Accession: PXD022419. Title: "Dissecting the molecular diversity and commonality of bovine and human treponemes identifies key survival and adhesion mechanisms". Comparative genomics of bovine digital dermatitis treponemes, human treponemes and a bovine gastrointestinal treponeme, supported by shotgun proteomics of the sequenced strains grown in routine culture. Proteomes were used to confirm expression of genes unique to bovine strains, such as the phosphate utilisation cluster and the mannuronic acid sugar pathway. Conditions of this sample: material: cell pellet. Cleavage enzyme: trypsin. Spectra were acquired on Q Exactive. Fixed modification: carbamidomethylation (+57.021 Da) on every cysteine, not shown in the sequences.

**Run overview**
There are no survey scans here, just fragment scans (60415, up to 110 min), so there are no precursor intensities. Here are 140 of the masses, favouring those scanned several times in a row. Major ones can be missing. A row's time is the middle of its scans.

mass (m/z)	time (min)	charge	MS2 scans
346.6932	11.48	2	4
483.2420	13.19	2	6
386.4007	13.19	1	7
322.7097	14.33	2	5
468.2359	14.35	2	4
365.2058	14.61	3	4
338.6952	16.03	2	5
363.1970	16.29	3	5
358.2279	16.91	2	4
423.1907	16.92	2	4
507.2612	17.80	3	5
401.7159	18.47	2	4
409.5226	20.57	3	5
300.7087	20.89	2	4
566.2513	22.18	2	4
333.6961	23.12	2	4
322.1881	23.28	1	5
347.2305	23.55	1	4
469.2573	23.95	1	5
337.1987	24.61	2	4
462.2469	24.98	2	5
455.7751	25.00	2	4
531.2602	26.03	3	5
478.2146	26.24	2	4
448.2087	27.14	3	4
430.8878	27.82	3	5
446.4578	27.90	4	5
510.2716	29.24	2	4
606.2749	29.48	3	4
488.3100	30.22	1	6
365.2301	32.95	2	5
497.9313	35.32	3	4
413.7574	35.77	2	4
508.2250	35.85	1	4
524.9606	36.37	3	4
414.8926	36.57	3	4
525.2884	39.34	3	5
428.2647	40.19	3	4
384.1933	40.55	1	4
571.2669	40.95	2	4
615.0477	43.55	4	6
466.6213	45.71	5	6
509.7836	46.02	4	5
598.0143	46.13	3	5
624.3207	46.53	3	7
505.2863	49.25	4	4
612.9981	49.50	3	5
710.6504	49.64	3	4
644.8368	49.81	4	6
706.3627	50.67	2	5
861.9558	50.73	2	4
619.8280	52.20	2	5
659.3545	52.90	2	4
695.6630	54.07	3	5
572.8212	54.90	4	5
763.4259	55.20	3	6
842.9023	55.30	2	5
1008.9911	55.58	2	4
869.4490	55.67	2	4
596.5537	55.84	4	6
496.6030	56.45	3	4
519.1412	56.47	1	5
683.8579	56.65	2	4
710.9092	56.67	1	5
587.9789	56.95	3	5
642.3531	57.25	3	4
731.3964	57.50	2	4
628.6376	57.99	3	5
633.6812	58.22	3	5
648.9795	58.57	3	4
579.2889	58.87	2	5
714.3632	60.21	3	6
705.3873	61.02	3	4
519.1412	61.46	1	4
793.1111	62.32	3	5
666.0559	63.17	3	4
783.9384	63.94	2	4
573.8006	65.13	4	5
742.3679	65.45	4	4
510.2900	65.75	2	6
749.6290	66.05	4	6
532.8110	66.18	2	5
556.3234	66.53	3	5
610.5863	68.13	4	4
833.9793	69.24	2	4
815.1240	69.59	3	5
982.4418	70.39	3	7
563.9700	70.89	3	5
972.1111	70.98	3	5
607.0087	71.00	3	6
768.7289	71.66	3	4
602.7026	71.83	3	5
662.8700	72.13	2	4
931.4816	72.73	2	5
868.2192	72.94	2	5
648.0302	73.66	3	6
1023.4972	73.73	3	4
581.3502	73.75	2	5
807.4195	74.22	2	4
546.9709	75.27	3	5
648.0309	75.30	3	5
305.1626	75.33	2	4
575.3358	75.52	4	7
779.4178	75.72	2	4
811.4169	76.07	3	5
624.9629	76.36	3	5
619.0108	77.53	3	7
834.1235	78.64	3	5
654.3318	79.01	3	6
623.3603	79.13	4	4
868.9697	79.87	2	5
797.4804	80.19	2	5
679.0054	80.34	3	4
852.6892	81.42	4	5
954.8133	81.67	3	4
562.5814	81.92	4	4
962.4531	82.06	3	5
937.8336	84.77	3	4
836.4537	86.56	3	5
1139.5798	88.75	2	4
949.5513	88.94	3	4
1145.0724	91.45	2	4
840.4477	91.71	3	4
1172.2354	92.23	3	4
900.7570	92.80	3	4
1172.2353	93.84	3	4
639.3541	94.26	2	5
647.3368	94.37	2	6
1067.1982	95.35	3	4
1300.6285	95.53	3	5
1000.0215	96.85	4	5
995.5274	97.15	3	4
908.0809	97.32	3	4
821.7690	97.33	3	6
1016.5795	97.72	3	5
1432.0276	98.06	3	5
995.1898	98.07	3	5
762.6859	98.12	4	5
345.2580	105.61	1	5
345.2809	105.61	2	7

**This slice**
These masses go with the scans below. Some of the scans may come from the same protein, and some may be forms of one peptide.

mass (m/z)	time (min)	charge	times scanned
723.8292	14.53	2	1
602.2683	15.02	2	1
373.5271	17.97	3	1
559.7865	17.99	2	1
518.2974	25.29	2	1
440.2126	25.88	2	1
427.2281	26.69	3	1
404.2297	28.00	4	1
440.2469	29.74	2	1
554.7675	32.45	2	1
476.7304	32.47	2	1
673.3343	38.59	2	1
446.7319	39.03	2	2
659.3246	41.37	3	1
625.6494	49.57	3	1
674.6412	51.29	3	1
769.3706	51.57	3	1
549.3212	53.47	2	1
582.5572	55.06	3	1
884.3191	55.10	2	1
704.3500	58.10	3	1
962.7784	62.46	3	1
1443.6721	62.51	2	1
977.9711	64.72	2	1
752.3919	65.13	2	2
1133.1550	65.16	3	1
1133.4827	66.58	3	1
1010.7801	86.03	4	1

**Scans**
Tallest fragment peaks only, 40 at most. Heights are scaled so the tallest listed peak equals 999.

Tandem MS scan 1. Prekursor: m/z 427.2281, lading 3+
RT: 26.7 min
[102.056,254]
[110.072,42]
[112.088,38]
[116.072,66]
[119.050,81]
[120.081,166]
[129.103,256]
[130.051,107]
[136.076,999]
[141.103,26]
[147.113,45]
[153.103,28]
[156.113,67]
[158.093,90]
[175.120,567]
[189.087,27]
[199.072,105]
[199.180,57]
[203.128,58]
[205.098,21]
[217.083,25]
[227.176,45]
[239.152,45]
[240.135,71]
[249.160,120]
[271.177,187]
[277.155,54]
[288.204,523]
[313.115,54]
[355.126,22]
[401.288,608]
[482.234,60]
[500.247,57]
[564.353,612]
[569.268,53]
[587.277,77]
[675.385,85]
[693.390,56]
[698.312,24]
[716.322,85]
Fragment assignments:
102.056 → imm. E
112.088 → imm. R-17
136.076 → imm. Y
158.093 → y(1)-17
175.120 → y(1)
189.087 → internal SE-28
199.072 → internal SE-18
199.180 → internal II-28
217.083 → internal SE
227.176 → internal II
239.152 → b(2)-18
240.135 → b(2)-17
249.160 → internal YI-28
271.177 → y(2)-17
277.155 → internal YI
288.204 → y(2)
401.288 → y(3)
482.234 → b(5)-18
500.247 → b(5)
564.353 → y(4)
569.268 → b(6)-18
587.277 → b(6)
675.385 → y(5)-18
693.390 → y(5)
698.312 → b(7)-18
716.322 → b(7)
Peptide matches:
#1 KQEGGSEYIIR: 0.99
Protein: Hsp20/alpha crystallin family protein (FUT82_15025, A0A0B7GWC2, Treponema phagedenis)

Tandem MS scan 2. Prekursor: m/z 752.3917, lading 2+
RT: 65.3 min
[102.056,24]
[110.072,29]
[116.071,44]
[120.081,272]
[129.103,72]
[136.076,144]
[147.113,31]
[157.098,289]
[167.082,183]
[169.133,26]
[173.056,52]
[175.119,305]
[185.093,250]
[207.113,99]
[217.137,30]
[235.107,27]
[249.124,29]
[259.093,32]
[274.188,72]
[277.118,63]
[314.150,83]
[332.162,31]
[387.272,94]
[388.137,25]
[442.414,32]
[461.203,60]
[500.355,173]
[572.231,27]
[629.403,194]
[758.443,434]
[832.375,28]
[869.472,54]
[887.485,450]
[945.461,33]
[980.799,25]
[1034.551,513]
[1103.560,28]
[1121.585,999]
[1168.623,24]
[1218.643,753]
Fragment assignments:
102.056 → imm. E
120.081 → imm. F
157.098 → internal PS-28
167.082 → internal PS-18
173.056 → b(2)
175.119 → y(1)
185.093 → internal PS
207.113 → internal SF-28
235.107 → internal SF
249.124 → internal FE-28
259.093 → internal EE
274.188 → y(2)
277.118 → internal FE
314.150 → internal PSF-18
332.162 → internal PSF
387.272 → y(3)
388.137 → internal EEE
461.203 → internal PSFE
500.355 → y(4)
629.403 → y(5)
758.443 → y(6)
869.472 → y(7)-18
887.485 → y(7)
1034.551 → y(8)
1121.585 → y(9)
1218.643 → y(10)
Peptide matches:
#1 GDIPSFEEELLVR: 0.99
Protein: Pyridoxal-phosphate dependent enzyme (FUT82_16045, A0AAE6IVY3, Treponema phagedenis)

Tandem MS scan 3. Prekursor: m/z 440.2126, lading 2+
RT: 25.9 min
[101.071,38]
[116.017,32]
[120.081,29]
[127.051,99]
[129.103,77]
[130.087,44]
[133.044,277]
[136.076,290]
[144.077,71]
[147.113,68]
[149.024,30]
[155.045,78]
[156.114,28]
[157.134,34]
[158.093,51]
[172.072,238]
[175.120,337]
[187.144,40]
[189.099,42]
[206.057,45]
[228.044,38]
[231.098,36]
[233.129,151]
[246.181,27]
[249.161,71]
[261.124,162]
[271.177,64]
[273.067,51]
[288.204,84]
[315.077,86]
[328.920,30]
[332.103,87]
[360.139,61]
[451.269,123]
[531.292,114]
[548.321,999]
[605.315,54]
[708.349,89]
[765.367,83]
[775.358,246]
Fragment assignments:
133.044 → imm. C(cam)
136.076 → imm. Y
144.077 → a(2)
155.045 → b(2)-17
158.093 → y(1)-17
172.072 → b(2)
175.120 → y(1)
233.129 → internal PY-28
261.124 → internal PY
271.177 → y(2)-17
288.204 → y(2)
315.077 → b(3)-17
332.103 → b(3)
451.269 → y(3)
531.292 → y(4)-17
548.321 → y(4)
708.349 → y(5)
765.367 → y(6)
Peptide matches:
#1 NGCPYLR: 0.99
Protein: Acetyltransferase, GNAT family (FUT82_00165, A0A0B7GYB2, Treponema phagedenis)

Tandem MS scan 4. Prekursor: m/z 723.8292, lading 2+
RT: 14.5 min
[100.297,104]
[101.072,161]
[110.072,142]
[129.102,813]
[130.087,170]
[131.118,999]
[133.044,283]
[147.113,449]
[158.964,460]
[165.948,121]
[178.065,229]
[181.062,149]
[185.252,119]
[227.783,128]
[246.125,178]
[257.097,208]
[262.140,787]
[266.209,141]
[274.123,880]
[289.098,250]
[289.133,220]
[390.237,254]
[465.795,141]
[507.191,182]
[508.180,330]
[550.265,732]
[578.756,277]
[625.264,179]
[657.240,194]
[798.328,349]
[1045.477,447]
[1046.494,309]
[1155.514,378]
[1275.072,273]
Fragment assignments:
101.072 → imm. Q
110.072 → imm. H
129.102 → y(1)-18
130.087 → y(1)-17
133.044 → imm. C(cam)
147.113 → y(1)
246.125 → a(2)
262.140 → y(2)
274.123 → b(2)
289.098 → internal CQ
289.133 → internal CK
390.237 → y(3)
550.265 → y(4)
578.756 → y(10)-17(2+)
798.328 → b(7)
1045.477 → y(9)
1155.514 → y(10)-18
Peptide matches:
#1 LCQGSHDVCKDK: 0.99
Protein: Ion-translocating oxidoreductase complex subunit B (rnfB, A0AAE6IX08, Treponema phagedenis)

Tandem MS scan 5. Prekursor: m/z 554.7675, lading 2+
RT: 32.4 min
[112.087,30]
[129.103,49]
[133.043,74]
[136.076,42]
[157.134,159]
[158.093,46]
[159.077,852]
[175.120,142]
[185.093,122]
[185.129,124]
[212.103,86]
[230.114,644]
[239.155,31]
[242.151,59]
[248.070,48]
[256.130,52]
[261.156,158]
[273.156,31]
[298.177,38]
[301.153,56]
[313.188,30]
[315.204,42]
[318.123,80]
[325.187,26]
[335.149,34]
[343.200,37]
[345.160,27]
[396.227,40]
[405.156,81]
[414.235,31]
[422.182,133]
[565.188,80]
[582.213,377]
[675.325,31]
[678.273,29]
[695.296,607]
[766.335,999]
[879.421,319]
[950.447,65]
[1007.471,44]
Fragment assignments:
112.087 → imm. R-17
133.043 → imm. C(cam)
157.134 → internal AL-28
158.093 → y(1)-17
159.077 → b(2)
175.120 → y(1)
185.129 → internal AL
212.103 → b(3)-18
230.114 → b(3)
242.151 → internal GAL
248.070 → internal CS
313.188 → internal GALA
315.204 → a(4)
318.123 → y(2)-17
325.187 → b(4)-18
335.149 → y(2)
343.200 → b(4)
345.160 → internal ALC
396.227 → b(5)-18
405.156 → y(3)-17
414.235 → b(5)
422.182 → y(3)
565.188 → y(4)-17
582.213 → y(4)
678.273 → y(5)-17
695.296 → y(5)
766.335 → y(6)
879.421 → y(7)
950.447 → y(8)
1007.471 → y(9)
Peptide matches:
#1 TGALALCSCR: 0.99
Protein: Ion-translocating oxidoreductase complex subunit B (rnfB, A0AAE6IX08, Treponema phagedenis)

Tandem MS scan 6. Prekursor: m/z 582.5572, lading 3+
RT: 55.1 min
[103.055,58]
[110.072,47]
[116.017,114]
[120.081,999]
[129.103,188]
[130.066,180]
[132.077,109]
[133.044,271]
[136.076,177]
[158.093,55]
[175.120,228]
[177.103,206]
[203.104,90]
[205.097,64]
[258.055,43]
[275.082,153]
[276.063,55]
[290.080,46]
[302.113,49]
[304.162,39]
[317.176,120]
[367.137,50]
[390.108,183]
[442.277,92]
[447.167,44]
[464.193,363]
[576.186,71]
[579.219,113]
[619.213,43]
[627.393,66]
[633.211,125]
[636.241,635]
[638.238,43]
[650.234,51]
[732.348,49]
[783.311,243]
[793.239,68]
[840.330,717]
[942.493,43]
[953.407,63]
Fragment assignments:
120.081 → imm. F
133.044 → imm. C(cam)
158.093 → y(1)-17
175.120 → y(1)
177.103 → internal GF-28
205.097 → internal GF
258.055 → b(2)-17
275.082 → b(2)
276.063 → internal CD
290.080 → internal CE
302.113 → internal DW
304.162 → y(2)
390.108 → b(3)
447.167 → y(3)-17
464.193 → y(3)
576.186 → b(4)
579.219 → y(4)
619.213 → y(5)-17
633.211 → b(5)
636.241 → y(5)
783.311 → y(6)
793.239 → b(6)
840.330 → y(7)
953.407 → y(8)
Peptide matches:
#1 NCDWGCIGFGDCER: 0.99
Protein: Ion-translocating oxidoreductase complex subunit B (rnfB, A0AAE6IX08, Treponema phagedenis)

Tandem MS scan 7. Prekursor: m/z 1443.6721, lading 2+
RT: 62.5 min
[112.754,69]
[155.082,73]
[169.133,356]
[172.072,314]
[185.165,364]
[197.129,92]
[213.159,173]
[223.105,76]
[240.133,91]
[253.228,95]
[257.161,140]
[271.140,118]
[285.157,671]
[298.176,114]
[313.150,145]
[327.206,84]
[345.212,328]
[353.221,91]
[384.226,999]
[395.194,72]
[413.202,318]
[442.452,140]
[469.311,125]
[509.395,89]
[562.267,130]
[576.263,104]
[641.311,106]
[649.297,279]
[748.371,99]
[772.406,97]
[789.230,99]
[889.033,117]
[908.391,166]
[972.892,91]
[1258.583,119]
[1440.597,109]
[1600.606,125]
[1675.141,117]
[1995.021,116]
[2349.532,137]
Fragment assignments:
185.165 → a(2)
213.159 → b(2)
285.157 → internal ING
298.176 → internal PVT
327.206 → b(3)
345.212 → y(3)
384.226 → b(4)
413.202 → internal PVTD
562.267 → y(5)
576.263 → internal PVTDY
649.297 → y(6)
748.371 → y(7)
908.391 → y(8)
1440.597 → y(13)
1600.606 → y(14)
Peptide matches:
#1 VINGIPVTDYTLCDSCGLCVSGCPTK: 0.90
Protein: Ion-translocating oxidoreductase complex subunit B (rnfB, A0AAE6IX08, Treponema phagedenis)

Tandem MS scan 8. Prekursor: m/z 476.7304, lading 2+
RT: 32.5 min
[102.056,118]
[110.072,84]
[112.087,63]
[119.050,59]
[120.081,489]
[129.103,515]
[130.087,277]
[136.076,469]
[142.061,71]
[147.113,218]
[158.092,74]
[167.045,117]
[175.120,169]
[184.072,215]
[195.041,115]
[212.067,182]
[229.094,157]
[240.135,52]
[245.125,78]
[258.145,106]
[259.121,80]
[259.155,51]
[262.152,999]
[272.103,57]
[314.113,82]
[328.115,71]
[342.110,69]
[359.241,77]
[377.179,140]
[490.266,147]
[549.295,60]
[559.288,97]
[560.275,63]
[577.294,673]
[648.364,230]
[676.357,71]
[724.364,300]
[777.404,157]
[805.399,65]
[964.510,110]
Fragment assignments:
112.087 → imm. R-17
120.081 → imm. F
158.092 → y(1)-17
175.120 → y(1)
212.067 → b(2)-17
229.094 → b(2)
245.125 → y(2)-17
262.152 → y(2)
377.179 → y(3)
490.266 → y(4)
559.288 → y(5)-18
577.294 → y(5)
724.364 → y(6)
Peptide matches:
#1 NNFSLDSR: 0.99
Protein: Pyridoxal-phosphate dependent enzyme (FUT82_16045, A0AAE6IVY3, Treponema phagedenis)

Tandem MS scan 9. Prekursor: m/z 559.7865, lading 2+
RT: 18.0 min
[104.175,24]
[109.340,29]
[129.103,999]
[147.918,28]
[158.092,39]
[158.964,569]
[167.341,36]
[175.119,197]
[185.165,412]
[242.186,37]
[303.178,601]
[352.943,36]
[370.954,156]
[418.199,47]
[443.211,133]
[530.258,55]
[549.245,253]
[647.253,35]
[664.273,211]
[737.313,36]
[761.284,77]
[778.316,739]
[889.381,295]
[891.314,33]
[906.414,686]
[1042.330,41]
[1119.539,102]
Fragment assignments:
158.092 → y(1)-17
175.119 → y(1)
185.165 → a(2)
242.186 → internal IK
303.178 → y(3)
549.245 → y(5)
647.253 → y(6)-17
664.273 → y(6)
761.284 → y(7)-17
778.316 → y(7)
889.381 → y(8)-17
906.414 → y(8)
Peptide matches:
#1 VIKNDMDGAR: 0.99
Protein: Acetyltransferase, GNAT family (FUT82_00165, A0A0B7GYB2, Treponema phagedenis)

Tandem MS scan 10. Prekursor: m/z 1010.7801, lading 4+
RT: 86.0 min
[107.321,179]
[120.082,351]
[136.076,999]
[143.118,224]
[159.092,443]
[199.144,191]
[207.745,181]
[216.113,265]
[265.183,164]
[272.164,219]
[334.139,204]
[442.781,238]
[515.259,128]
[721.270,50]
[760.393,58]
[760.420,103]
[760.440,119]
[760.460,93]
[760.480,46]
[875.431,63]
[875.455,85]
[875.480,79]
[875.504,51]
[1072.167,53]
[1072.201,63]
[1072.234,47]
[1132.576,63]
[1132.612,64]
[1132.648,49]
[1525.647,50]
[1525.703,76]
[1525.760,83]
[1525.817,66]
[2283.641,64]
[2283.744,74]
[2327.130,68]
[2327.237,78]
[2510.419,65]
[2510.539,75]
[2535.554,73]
Fragment assignments:
120.082 → imm. F
136.076 → imm. Y
159.092 → imm. W
199.144 → b(2)
760.440 → y(8)
875.455 → y(9)
1132.612 → y(11)
1525.760 → y(29)(2+)
Peptide matches:
#1 VVGWTLGIYPTEETAAEALKEGTLFVMEKDGTVVASAR via the M+1 peak: 0.60
Protein: Acetyltransferase, GNAT family (FUT82_00165, A0A0B7GYB2, Treponema phagedenis), if the peptide is right

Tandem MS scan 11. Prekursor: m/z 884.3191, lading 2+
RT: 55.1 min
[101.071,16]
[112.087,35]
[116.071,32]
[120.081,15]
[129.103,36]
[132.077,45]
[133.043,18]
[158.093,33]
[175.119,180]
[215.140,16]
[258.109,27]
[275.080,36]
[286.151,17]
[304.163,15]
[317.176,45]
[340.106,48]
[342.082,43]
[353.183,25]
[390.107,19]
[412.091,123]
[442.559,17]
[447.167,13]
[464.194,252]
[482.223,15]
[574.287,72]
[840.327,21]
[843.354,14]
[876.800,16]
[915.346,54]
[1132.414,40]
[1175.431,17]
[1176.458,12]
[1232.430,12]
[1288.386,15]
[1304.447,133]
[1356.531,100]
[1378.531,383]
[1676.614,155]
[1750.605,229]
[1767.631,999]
Against scan 6, the neutral mass is about 21.97 Da heavier. Shared peaks include that scan's b(2), y(1), y(2), y(3) and y(7). Shifted by that mass: that scan's b(3) to 412.091.
Fragment assignments:
112.087 → imm. R-17
120.081 → imm. F
133.043 → imm. C(cam)
158.093 → y(1)-17
175.119 → y(1)
275.080 → b(2)
286.151 → y(2)-18
304.163 → y(2)
412.091 → b(3)
447.167 → y(3)-17
464.194 → y(3)
840.327 → y(7)
1304.447 → b(11)
1767.631 → precursor
Peptide matches:
#1 NCDWGCIGFGDCER with a sodium ion in place of a proton (+21.982 Da); the site is not settled: 0.90
Protein: Ion-translocating oxidoreductase complex subunit B (rnfB, A0AAE6IX08, Treponema phagedenis)

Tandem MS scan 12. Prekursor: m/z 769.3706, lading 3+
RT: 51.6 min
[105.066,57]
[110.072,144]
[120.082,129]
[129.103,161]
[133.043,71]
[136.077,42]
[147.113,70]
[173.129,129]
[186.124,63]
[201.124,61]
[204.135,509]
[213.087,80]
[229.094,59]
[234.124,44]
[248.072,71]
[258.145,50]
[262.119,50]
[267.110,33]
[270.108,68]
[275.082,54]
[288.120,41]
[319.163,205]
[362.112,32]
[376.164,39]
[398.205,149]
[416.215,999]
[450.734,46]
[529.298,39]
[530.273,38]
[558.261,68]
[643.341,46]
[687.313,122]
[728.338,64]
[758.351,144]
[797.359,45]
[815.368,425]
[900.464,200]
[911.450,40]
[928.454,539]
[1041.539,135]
Fragment assignments:
110.072 → imm. H
120.082 → imm. F
129.103 → y(1)-18
133.043 → imm. C(cam)
136.077 → imm. Y
147.113 → y(1)
173.129 → a(2)
186.124 → y(2)-18
201.124 → b(2)
204.135 → y(2)
213.087 → internal PD
229.094 → internal NN
234.124 → internal NF-28
248.072 → internal SC
258.145 → b(3)
262.119 → internal NF
267.110 → internal HE
270.108 → internal PDG
275.082 → internal CN
319.163 → y(3)
362.112 → internal SCN
376.164 → internal NFN
398.205 → y(4)-18
416.215 → y(4)
529.298 → y(5)
530.273 → a(5)
558.261 → b(5)
643.341 → y(6)
687.313 → b(6)
758.351 → b(7)
797.359 → b(8)-18
815.368 → b(8)
900.464 → a(9)
928.454 → b(9)
1041.539 → b(10)
Peptide matches:
#1 SLGYHEAGIISCNFNNIPDGK: 0.99
Protein: Acetyltransferase, GNAT family (FUT82_00165, A0A0B7GYB2, Treponema phagedenis)

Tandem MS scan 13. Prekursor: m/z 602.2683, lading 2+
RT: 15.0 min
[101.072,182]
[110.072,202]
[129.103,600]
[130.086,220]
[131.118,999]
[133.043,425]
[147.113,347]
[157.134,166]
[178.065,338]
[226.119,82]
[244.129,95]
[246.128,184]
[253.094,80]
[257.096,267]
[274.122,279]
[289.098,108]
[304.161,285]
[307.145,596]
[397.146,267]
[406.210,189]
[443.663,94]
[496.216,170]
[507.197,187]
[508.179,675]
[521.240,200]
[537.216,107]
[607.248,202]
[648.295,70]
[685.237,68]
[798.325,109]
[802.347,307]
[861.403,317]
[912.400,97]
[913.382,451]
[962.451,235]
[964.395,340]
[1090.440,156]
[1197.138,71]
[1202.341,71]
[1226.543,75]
Relative to scan 4, this peptide measures about 243.12 Da lighter. Shared peaks include that scan's b(2), b(7) and y(1). Moved by the same mass: that scan's y(4) to 307.145 (y(2) here), y(9) to 802.347 (y(7) here).
Fragment assignments:
101.072 → imm. Q
110.072 → imm. H
129.103 → y(1)-18
130.086 → y(1)-17
133.043 → imm. C(cam)
147.113 → y(1)
246.128 → a(2)
274.122 → b(2)
307.145 → y(2)
397.146 → internal GSHD
406.210 → y(3)
521.240 → y(4)
537.216 → y(9)-17(2+)
798.325 → b(7)
802.347 → y(7)
912.400 → y(8)-18
913.382 → y(8)-17
1090.440 → y(9)
Peptide matches:
#1 LCQGSHDVCK: 0.99
Protein: Ion-translocating oxidoreductase complex subunit B (rnfB, A0AAE6IX08, Treponema phagedenis)

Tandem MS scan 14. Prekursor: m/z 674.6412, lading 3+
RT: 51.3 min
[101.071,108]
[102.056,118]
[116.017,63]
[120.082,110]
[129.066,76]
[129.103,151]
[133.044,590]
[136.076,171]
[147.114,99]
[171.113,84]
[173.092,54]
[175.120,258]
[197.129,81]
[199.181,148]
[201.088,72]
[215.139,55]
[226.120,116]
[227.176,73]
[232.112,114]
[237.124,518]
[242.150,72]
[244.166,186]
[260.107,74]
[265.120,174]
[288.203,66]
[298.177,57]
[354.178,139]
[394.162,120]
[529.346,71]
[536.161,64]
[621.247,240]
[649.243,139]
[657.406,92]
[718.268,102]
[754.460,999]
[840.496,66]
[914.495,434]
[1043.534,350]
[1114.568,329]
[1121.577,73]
Fragment assignments:
101.071 → imm. Q
102.056 → imm. E
133.044 → a(1)
171.113 → internal GI
173.092 → internal AE-28
175.120 → y(1)
199.181 → internal IL-28
201.088 → internal AE
226.120 → internal PQ
227.176 → internal IL
232.112 → internal CV-28
242.150 → internal QI
260.107 → internal CV
288.203 → y(2)
354.178 → internal PQQ
529.346 → y(4)
536.161 → b(5)
621.247 → a(6)
649.243 → b(6)
657.406 → y(5)
754.460 → y(6)
914.495 → y(7)
1043.534 → y(8)
1114.568 → y(9)
Peptide matches:
#1 CTGCGICVAECPQQILR: 0.99
Protein: Ion-translocating oxidoreductase complex subunit B (rnfB, A0AAE6IX08, Treponema phagedenis)

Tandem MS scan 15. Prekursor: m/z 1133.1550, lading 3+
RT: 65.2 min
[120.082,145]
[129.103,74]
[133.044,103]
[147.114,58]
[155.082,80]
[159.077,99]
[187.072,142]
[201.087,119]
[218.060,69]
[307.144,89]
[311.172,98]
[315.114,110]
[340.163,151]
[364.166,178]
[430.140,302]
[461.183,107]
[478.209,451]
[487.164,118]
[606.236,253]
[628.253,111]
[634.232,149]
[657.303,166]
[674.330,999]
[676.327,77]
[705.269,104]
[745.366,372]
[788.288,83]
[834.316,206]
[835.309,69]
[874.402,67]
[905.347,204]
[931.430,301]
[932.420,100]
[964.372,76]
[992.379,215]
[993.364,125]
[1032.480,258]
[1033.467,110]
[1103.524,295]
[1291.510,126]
Fragment assignments:
120.082 → imm. F
129.103 → y(1)-18
133.044 → imm. C(cam)
147.114 → y(1)
155.082 → internal PG
159.077 → a(2)
187.072 → b(2)
201.087 → internal AE
218.060 → internal CG
307.144 → y(2)
311.172 → internal PVN
315.114 → internal PGC
340.163 → internal PGAN
364.166 → y(3)
430.140 → internal PGCD
461.183 → y(4)-17
478.209 → y(4)
487.164 → internal PGCDG
634.232 → internal PGCDGF
657.303 → y(6)-17
674.330 → y(6)
745.366 → y(7)
874.402 → y(8)
931.430 → y(9)
1032.480 → y(10)
1103.524 → y(11)
1291.510 → b(13)
Peptide matches:
#1 DALPGANCGACGFPGCDGFAEAVATGEAPVNGCK: 0.90
Protein: Ion-translocating oxidoreductase complex subunit B (rnfB, A0AAE6IX08, Treponema phagedenis)

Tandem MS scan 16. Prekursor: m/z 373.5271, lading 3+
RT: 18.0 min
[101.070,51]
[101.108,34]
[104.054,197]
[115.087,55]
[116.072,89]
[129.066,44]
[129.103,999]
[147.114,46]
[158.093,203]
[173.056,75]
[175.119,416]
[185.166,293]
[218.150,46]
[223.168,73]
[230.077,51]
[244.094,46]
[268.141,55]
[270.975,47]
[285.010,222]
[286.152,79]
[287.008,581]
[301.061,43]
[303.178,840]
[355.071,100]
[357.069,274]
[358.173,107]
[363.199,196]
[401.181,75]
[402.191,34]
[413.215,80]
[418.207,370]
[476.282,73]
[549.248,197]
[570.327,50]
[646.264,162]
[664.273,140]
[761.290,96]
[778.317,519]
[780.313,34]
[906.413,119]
The same neutral mass as scan 9, in a different charge state and at about the same time. The peaks in common include scan 9's y(1), y(3), y(5), y(6), y(7) and y(8).
Fragment assignments:
101.070 → internal GA-28
101.108 → imm. K
104.054 → imm. M
129.066 → internal GA
158.093 → y(1)-17
173.056 → internal DG
175.119 → y(1)
185.166 → a(2)
230.077 → internal ND
244.094 → internal DGA
286.152 → y(3)-17
303.178 → y(3)
358.173 → internal KND
401.181 → y(4)-17
418.207 → y(4)
549.248 → y(5)
570.327 → b(5)
646.264 → y(6)-18
664.273 → y(6)
761.290 → y(7)-17
778.317 → y(7)
906.413 → y(8)
Peptide matches:
#1 VIKNDMDGAR: 0.99
Protein: Acetyltransferase, GNAT family (FUT82_00165, A0A0B7GYB2, Treponema phagedenis)

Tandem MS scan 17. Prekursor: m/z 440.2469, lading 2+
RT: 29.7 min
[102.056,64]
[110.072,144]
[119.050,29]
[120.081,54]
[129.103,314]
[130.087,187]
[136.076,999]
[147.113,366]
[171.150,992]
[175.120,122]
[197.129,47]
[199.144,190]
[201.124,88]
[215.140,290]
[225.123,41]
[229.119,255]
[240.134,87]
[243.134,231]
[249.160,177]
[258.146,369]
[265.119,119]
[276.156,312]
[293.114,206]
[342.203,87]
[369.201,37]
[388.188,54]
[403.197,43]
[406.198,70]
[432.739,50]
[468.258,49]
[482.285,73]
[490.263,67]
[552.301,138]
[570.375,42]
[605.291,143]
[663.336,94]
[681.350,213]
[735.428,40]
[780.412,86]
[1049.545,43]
Fragment assignments:
102.056 → imm. E
129.103 → y(1)-18
130.087 → y(1)-17
136.076 → imm. Y
147.113 → y(1)
171.150 → a(2)
199.144 → b(2)
201.124 → internal VE-28
215.140 → internal EI-28
225.123 → internal EI-18
229.119 → internal VE
243.134 → internal EI
258.146 → y(2)-18
265.119 → internal YE-28
276.156 → y(2)
293.114 → internal YE
342.203 → internal VEI
388.188 → internal EIY-18
406.198 → internal EIY
552.301 → y(4)
663.336 → y(5)-18
681.350 → y(5)
780.412 → y(6)
Peptide matches:
#1 VVEIYEK: 0.99
Protein: Acetyltransferase, GNAT family (FUT82_00165, A0A0B7GYB2, Treponema phagedenis)
Likely co-fragmented peptide: RVTQLHEANPMLGHR, 4+, precursor 440.49. Ions: y(1) 175.120, y(3) 369.201, y(4) 482.285, b(6) 735.428, b(9) 1049.545

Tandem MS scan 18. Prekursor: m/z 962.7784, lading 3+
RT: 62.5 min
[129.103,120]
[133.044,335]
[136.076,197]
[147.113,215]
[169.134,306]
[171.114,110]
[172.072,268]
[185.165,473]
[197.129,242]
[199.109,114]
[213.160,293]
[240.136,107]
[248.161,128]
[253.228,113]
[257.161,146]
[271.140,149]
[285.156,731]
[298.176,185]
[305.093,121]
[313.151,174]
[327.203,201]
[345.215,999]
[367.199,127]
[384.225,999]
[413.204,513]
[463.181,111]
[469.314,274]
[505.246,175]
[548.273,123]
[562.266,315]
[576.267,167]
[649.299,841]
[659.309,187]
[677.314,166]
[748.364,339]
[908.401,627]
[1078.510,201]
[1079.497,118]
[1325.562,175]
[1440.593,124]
The same neutral mass as scan 7, at another charge and at about the same time. Shared peaks include scan 7's b(3), b(4), y(3), y(5), y(6), y(7), y(8) and y(13).
Fragment assignments:
129.103 → y(1)-18
133.044 → imm. C(cam)
136.076 → imm. Y
147.113 → y(1)
169.134 → internal PV-28
171.114 → internal GI
172.072 → internal NG
185.165 → a(2)
197.129 → internal PV
199.109 → internal PT
213.160 → b(2)
248.161 → y(2)
285.156 → internal ING
298.176 → internal PVT
305.093 → internal SCG
327.203 → b(3)
345.215 → y(3)
367.199 → b(4)-17
384.225 → b(4)
413.204 → internal PVTD
505.246 → y(4)
562.266 → y(5)
576.267 → internal PVTDY
649.299 → y(6)
677.314 → internal PVTDYT
748.364 → y(7)
908.401 → y(8)
1078.510 → y(10)
1325.562 → y(12)
1440.593 → y(13)
Peptide matches:
#1 VINGIPVTDYTLCDSCGLCVSGCPTK: 0.99
Protein: Ion-translocating oxidoreductase complex subunit B (rnfB, A0AAE6IX08, Treponema phagedenis)

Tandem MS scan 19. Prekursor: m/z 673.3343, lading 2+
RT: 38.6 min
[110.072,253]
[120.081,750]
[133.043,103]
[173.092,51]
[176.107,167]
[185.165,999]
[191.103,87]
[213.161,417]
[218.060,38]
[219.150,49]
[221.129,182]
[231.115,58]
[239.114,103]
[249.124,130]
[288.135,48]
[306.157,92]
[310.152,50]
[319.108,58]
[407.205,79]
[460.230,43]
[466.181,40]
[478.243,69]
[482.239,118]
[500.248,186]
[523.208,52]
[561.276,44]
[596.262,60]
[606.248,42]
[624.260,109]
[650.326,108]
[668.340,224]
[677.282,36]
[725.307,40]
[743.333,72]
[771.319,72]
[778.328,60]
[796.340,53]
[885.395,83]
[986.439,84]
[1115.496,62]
Fragment assignments:
110.072 → imm. H
120.081 → imm. F
133.043 → imm. C(cam)
173.092 → y(2)-18
185.165 → a(2)
191.103 → y(2)
213.161 → b(2)
218.060 → internal GC
221.129 → internal FT-28
231.115 → internal FT-18
239.114 → internal HT
249.124 → internal FT
306.157 → internal PAH
310.152 → internal AHT
319.108 → internal TGC
407.205 → internal PAHT
478.243 → internal PAHTA
482.239 → y(5)-18
500.248 → y(5)
650.326 → y(7)-18
668.340 → y(7)
885.395 → y(9)
986.439 → y(10)
1115.496 → y(11)-18
Peptide matches:
#1 LVFTGCPAHTATA: 0.99
Protein: Ion-translocating oxidoreductase complex subunit B (rnfB, A0AAE6IX08, Treponema phagedenis)

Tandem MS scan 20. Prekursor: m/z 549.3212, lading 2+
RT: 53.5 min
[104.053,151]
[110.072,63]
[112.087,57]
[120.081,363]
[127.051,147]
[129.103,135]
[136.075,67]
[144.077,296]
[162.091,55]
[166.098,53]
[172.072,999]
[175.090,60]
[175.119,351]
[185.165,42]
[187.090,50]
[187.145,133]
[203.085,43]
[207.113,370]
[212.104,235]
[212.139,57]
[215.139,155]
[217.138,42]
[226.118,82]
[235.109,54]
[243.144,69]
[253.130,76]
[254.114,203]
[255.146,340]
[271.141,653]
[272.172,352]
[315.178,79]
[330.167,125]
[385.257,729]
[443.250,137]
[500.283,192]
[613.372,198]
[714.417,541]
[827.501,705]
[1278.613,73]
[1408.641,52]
Fragment assignments:
112.087 → imm. R-17
144.077 → a(2)
172.072 → b(2)
175.119 → y(1)
187.145 → internal LT-28
215.139 → internal LT
243.144 → a(3)
253.130 → b(3)-18
254.114 → b(3)-17
255.146 → y(2)-17
271.141 → b(3)
272.172 → y(2)
330.167 → internal TID
385.257 → y(3)
443.250 → internal LTID
500.283 → y(4)
613.372 → y(5)
714.417 → y(6)
827.501 → y(7)
Peptide matches:
#1 NGVLTIDIPR: 0.99
Protein: Hsp20/alpha crystallin family protein (FUT82_15025, A0A0B7GWC2, Treponema phagedenis)

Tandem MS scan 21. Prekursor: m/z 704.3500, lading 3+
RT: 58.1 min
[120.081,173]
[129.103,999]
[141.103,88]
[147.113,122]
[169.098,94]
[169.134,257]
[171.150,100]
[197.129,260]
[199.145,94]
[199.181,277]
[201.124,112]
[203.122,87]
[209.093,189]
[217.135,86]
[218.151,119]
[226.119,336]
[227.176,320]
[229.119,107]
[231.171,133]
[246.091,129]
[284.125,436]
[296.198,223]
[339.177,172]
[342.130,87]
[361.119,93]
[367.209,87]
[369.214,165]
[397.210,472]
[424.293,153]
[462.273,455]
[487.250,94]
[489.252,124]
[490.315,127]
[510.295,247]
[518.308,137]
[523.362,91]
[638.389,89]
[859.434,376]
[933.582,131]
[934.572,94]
Fragment assignments:
120.081 → imm. F
129.103 → y(1)-18
147.113 → y(1)
490.315 → a(4)
518.308 → b(4)
859.434 → b(7)
Peptide matches:
#1 RFTLPEDIDTENVEASFK: 0.60
Protein: Hsp20/alpha crystallin family protein (FUT82_15025, A0A0B7GWC2, Treponema phagedenis), if the peptide is right

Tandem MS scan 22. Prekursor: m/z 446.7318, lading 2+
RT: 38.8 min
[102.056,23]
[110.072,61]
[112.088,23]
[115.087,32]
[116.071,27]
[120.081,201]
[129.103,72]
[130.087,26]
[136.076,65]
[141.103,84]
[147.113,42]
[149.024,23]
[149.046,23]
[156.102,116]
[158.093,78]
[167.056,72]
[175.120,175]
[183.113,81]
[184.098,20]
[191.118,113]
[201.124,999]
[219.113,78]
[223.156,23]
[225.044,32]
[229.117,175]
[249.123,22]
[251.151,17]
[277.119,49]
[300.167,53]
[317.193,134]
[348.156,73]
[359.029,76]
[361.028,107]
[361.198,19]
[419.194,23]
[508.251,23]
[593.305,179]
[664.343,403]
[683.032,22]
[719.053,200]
Fragment assignments:
102.056 → imm. E
112.088 → imm. R-17
120.081 → imm. F
158.093 → y(1)-17
175.120 → y(1)
191.118 → internal AF-28
201.124 → a(2)
219.113 → internal AF
229.117 → b(2)
249.123 → internal FE-28
277.119 → internal FE
300.167 → y(3)-17
317.193 → y(3)
348.156 → internal AFE
419.194 → internal AFEA
593.305 → y(5)
664.343 → y(6)
Peptide matches:
#1 DIAFEAAR: 0.98
Protein: Pyridoxal-phosphate dependent enzyme (FUT82_16045, A0AAE6IVY3, Treponema phagedenis)

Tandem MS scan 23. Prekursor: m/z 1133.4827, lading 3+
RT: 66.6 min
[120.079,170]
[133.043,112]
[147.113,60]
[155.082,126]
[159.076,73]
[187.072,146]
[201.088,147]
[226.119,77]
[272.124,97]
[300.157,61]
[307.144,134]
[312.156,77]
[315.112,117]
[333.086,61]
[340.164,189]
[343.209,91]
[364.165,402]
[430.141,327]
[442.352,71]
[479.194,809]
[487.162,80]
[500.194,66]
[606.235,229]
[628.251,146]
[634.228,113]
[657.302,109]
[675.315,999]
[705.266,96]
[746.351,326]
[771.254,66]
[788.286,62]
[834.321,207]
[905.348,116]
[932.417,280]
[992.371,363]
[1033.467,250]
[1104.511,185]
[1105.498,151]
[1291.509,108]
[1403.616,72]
Compared with scan 15, this peptide measures about 0.98 Da heavier. The peaks in common include that scan's b(2), b(13), y(1), y(2) and y(3). Moved by the same mass: that scan's y(4) to 479.194, y(6) to 675.315, y(7) to 746.351, y(9) to 932.417, y(10) to 1033.467.
Fragment assignments:
120.079 → imm. F
133.043 → imm. C(cam)
147.113 → y(1)
155.082 → internal PG
159.076 → a(2)
187.072 → b(2)
201.088 → internal AE
226.119 → internal PGA
272.124 → internal AEA
300.157 → b(3)
307.144 → y(2)
312.156 → internal PVN(deam)
315.112 → internal PGC
333.086 → internal GCD
340.164 → internal PGAN
364.165 → y(3)
430.141 → internal PGCD
479.194 → y(4)
487.162 → internal PGCDG
500.194 → internal PGANC
634.228 → internal PGCDGF
675.315 → y(6)
746.351 → y(7)
932.417 → y(9)
1033.467 → y(10)
1104.511 → y(11)
1291.509 → b(13)
Peptide matches:
#1 DALPGANCGACGFPGCDGFAEAVATGEAPVN(deam)GCK: 0.90
Protein: Ion-translocating oxidoreductase complex subunit B (rnfB, A0AAE6IX08, Treponema phagedenis)

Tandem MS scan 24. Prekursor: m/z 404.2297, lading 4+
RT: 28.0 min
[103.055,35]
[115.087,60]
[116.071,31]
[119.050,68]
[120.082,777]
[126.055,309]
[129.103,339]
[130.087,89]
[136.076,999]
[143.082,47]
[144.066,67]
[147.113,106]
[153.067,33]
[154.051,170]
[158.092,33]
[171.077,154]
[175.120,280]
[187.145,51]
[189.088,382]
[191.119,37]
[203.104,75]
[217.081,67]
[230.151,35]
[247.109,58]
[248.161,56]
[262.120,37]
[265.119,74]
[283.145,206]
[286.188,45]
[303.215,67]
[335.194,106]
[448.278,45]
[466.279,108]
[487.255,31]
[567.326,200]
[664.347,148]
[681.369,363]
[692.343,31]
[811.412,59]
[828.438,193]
Fragment assignments: no assignments
Peptide matches: unidentified

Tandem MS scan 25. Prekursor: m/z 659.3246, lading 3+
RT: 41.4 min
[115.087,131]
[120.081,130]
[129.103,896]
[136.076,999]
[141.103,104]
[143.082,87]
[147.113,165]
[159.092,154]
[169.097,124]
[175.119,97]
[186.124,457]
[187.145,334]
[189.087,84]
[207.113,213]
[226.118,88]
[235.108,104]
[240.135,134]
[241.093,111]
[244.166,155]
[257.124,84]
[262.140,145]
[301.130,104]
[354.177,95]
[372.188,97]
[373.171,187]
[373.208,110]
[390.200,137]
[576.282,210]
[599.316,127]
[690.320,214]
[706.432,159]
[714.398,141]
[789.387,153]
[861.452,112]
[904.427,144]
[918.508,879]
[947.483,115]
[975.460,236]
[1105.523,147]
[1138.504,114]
Fragment assignments:
129.103 → y(1)-18
136.076 → imm. Y
147.113 → y(1)
159.092 → imm. W
240.135 → internal PAA
262.140 → y(2)
372.188 → y(3)-18
373.171 → y(3)-17
390.200 → y(3)
576.282 → y(4)
599.316 → b(5)
690.320 → y(5)
789.387 → y(6)
904.427 → y(7)
975.460 → y(8)
1138.504 → y(9)
Peptide matches:
#1 IDKNQPAAYADVNWQDK: 0.99
Protein: Acetyltransferase, GNAT family (FUT82_00165, A0A0B7GYB2, Treponema phagedenis)

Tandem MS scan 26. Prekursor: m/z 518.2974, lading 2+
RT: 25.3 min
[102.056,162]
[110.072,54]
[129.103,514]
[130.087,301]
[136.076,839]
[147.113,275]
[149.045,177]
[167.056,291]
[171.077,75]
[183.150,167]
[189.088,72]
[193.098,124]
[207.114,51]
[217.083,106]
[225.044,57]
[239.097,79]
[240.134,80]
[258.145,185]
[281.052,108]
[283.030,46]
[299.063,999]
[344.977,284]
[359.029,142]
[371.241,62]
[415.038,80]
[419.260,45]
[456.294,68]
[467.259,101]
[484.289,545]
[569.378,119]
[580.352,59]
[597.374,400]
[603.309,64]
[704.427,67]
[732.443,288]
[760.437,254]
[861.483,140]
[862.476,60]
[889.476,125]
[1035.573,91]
Fragment assignments:
102.056 → imm. E
129.103 → y(1)-18
130.087 → y(1)-17
136.076 → imm. Y
147.113 → y(1)
258.145 → y(2)-18
456.294 → a(4)
467.259 → b(4)-17
484.289 → b(4)
569.378 → a(5)
580.352 → b(5)-17
597.374 → b(5)
732.443 → a(6)
760.437 → b(6)
861.483 → a(7)
889.476 → b(7)
Peptide matches:
#1 RVVEIYEK: 0.98
Protein: Acetyltransferase, GNAT family (FUT82_00165, A0A0B7GYB2, Treponema phagedenis)

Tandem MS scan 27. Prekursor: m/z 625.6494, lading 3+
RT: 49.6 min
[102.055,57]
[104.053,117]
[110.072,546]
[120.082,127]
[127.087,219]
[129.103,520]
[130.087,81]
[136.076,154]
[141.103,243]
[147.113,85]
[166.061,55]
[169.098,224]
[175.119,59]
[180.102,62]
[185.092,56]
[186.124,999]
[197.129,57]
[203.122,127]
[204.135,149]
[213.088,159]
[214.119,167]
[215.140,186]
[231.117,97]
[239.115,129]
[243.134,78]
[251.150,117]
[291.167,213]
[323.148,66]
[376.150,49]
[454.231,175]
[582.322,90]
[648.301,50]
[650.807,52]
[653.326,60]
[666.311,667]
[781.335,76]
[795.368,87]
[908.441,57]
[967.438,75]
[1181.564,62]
Fragment assignments:
104.053 → imm. M
110.072 → imm. H
129.103 → y(1)-18
130.087 → y(1)-17
136.076 → imm. Y
147.113 → y(1)
185.092 → internal DP-28
186.124 → a(2)
197.129 → internal TL-18
203.122 → internal VM-28
204.135 → y(2)
213.088 → internal DP
214.119 → b(2)
215.140 → internal TL
231.117 → internal VM
239.115 → internal HT
251.150 → internal IH
291.167 → y(3)
376.150 → internal PDY
454.231 → y(4)
648.301 → y(6)-18
650.807 → y(12)-18(2+)
666.311 → y(6)
781.335 → y(7)
967.438 → y(9)
1181.564 → y(11)
Peptide matches:
#1 NVMVIHTLSVDPDYSGK: 0.99
Protein: Acetyltransferase, GNAT family (FUT82_00165, A0A0B7GYB2, Treponema phagedenis)

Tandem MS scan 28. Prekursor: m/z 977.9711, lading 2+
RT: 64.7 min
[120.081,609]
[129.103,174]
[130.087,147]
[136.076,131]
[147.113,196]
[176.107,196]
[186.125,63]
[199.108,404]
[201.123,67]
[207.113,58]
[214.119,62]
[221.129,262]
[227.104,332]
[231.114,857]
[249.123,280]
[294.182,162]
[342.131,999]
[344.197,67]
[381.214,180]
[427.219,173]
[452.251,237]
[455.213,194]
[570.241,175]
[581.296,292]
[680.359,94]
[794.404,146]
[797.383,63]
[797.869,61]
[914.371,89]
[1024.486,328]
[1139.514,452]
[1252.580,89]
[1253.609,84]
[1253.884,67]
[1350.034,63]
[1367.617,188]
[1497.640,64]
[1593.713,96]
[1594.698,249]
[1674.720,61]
Fragment assignments:
120.081 → imm. F
129.103 → y(1)-18
130.087 → y(1)-17
147.113 → y(1)
186.125 → internal NV-28
199.108 → internal PE-28
214.119 → internal NV
221.129 → a(2)
227.104 → internal PE
231.114 → b(2)-18
249.123 → b(2)
294.182 → y(2)
342.131 → internal PED
344.197 → b(3)-18
381.214 → y(3)
452.251 → y(4)
455.213 → internal LPED
570.241 → internal PEDID
581.296 → y(5)
680.359 → y(6)
794.404 → y(7)
797.383 → y(14)(2+)
1024.486 → y(9)
1139.514 → y(10)
1367.617 → y(12)
1593.713 → y(14)
Peptide matches:
#1 FTLPEDIDTENVEASFK: 0.99
Protein: Hsp20/alpha crystallin family protein (FUT82_15025, A0A0B7GWC2, Treponema phagedenis)

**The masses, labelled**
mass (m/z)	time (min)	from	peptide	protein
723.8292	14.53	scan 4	LCQGSHDVCKDK	rnfB
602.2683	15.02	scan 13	LCQGSHDVCK	rnfB
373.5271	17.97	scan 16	VIKNDMDGAR	Acetyltransferase, GNAT family (A0A0B7GYB2)
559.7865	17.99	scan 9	VIKNDMDGAR	Acetyltransferase, GNAT family (A0A0B7GYB2)
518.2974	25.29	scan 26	RVVEIYEK	Acetyltransferase, GNAT family (A0A0B7GYB2)
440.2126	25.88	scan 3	NGCPYLR	Acetyltransferase, GNAT family (A0A0B7GYB2)
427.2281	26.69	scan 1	KQEGGSEYIIR	Hsp20/alpha crystallin family protein (A0A0B7GWC2)
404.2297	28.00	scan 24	unknown	-
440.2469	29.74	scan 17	VVEIYEK	Acetyltransferase, GNAT family (A0A0B7GYB2)
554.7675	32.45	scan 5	TGALALCSCR	rnfB
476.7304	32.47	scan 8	NNFSLDSR	Pyridoxal-phosphate dependent enzyme (A0AAE6IVY3)
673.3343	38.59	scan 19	LVFTGCPAHTATA	rnfB
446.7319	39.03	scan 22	DIAFEAAR	Pyridoxal-phosphate dependent enzyme (A0AAE6IVY3)
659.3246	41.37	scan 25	IDKNQPAAYADVNWQDK	Acetyltransferase, GNAT family (A0A0B7GYB2)
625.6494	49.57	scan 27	NVMVIHTLSVDPDYSGK	Acetyltransferase, GNAT family (A0A0B7GYB2)
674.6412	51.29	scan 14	CTGCGICVAECPQQILR	rnfB
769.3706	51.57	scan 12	SLGYHEAGIISCNFNNIPDGK	Acetyltransferase, GNAT family (A0A0B7GYB2)
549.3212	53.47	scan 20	NGVLTIDIPR	Hsp20/alpha crystallin family protein (A0A0B7GWC2)
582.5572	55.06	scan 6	NCDWGCIGFGDCER	rnfB
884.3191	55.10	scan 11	NCDWGCIGFGDCER, carrying a sodium ion in place of a proton (+21.982 Da) at an undetermined site	rnfB
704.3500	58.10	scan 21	RFTLPEDIDTENVEASFK (uncertain)	Hsp20/alpha crystallin family protein (A0A0B7GWC2), if the peptide is right
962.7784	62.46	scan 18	VINGIPVTDYTLCDSCGLCVSGCPTK	rnfB
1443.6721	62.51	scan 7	VINGIPVTDYTLCDSCGLCVSGCPTK	rnfB
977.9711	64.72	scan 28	FTLPEDIDTENVEASFK	Hsp20/alpha crystallin family protein (A0A0B7GWC2)
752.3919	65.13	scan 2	GDIPSFEEELLVR	Pyridoxal-phosphate dependent enzyme (A0AAE6IVY3)
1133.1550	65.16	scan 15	DALPGANCGACGFPGCDGFAEAVATGEAPVNGCK	rnfB
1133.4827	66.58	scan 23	DALPGANCGACGFPGCDGFAEAVATGEAPVN(deam)GCK	rnfB
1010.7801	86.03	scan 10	VVGWTLGIYPTEETAAEALKEGTLFVMEKDGTVVASAR via the M+1 peak (uncertain)	Acetyltransferase, GNAT family (A0A0B7GYB2), if the peptide is right

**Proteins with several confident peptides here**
- Scans 1, 20 and 28: 3 peptides of Hsp20/alpha crystallin family protein (FUT82_15025, A0A0B7GWC2, Treponema phagedenis). These scans cover residues 86-96 and 107-133 of its 149 residues. Scan 21 may belong here too.
- Scans 2, 8 and 22: 3 peptides of Pyridoxal-phosphate dependent enzyme (FUT82_16045, A0AAE6IVY3, Treponema phagedenis). These scans cover residues 53-60, 162-174 and 305-312 of its 464 residues.
- Scans 3, 9, 12, 16, 17, 25, 26 and 27: 7 peptides of Acetyltransferase, GNAT family (FUT82_00165, A0A0B7GYB2, Treponema phagedenis). These scans cover residues 12-29, 68-84, 90-106, 123-129 and 145-165 of its 174 residues. Scan 10 may belong here too.
- Scans 4, 5, 6, 7, 11, 13, 14, 15, 18, 19 and 23: 8 peptides of Ion-translocating oxidoreductase complex subunit B (rnfB, A0AAE6IX08, Treponema phagedenis). These scans cover residues 42-75, 103-114, 135-148, 170-186, 193-202, 234-259 and 268-280 of its 280 residues.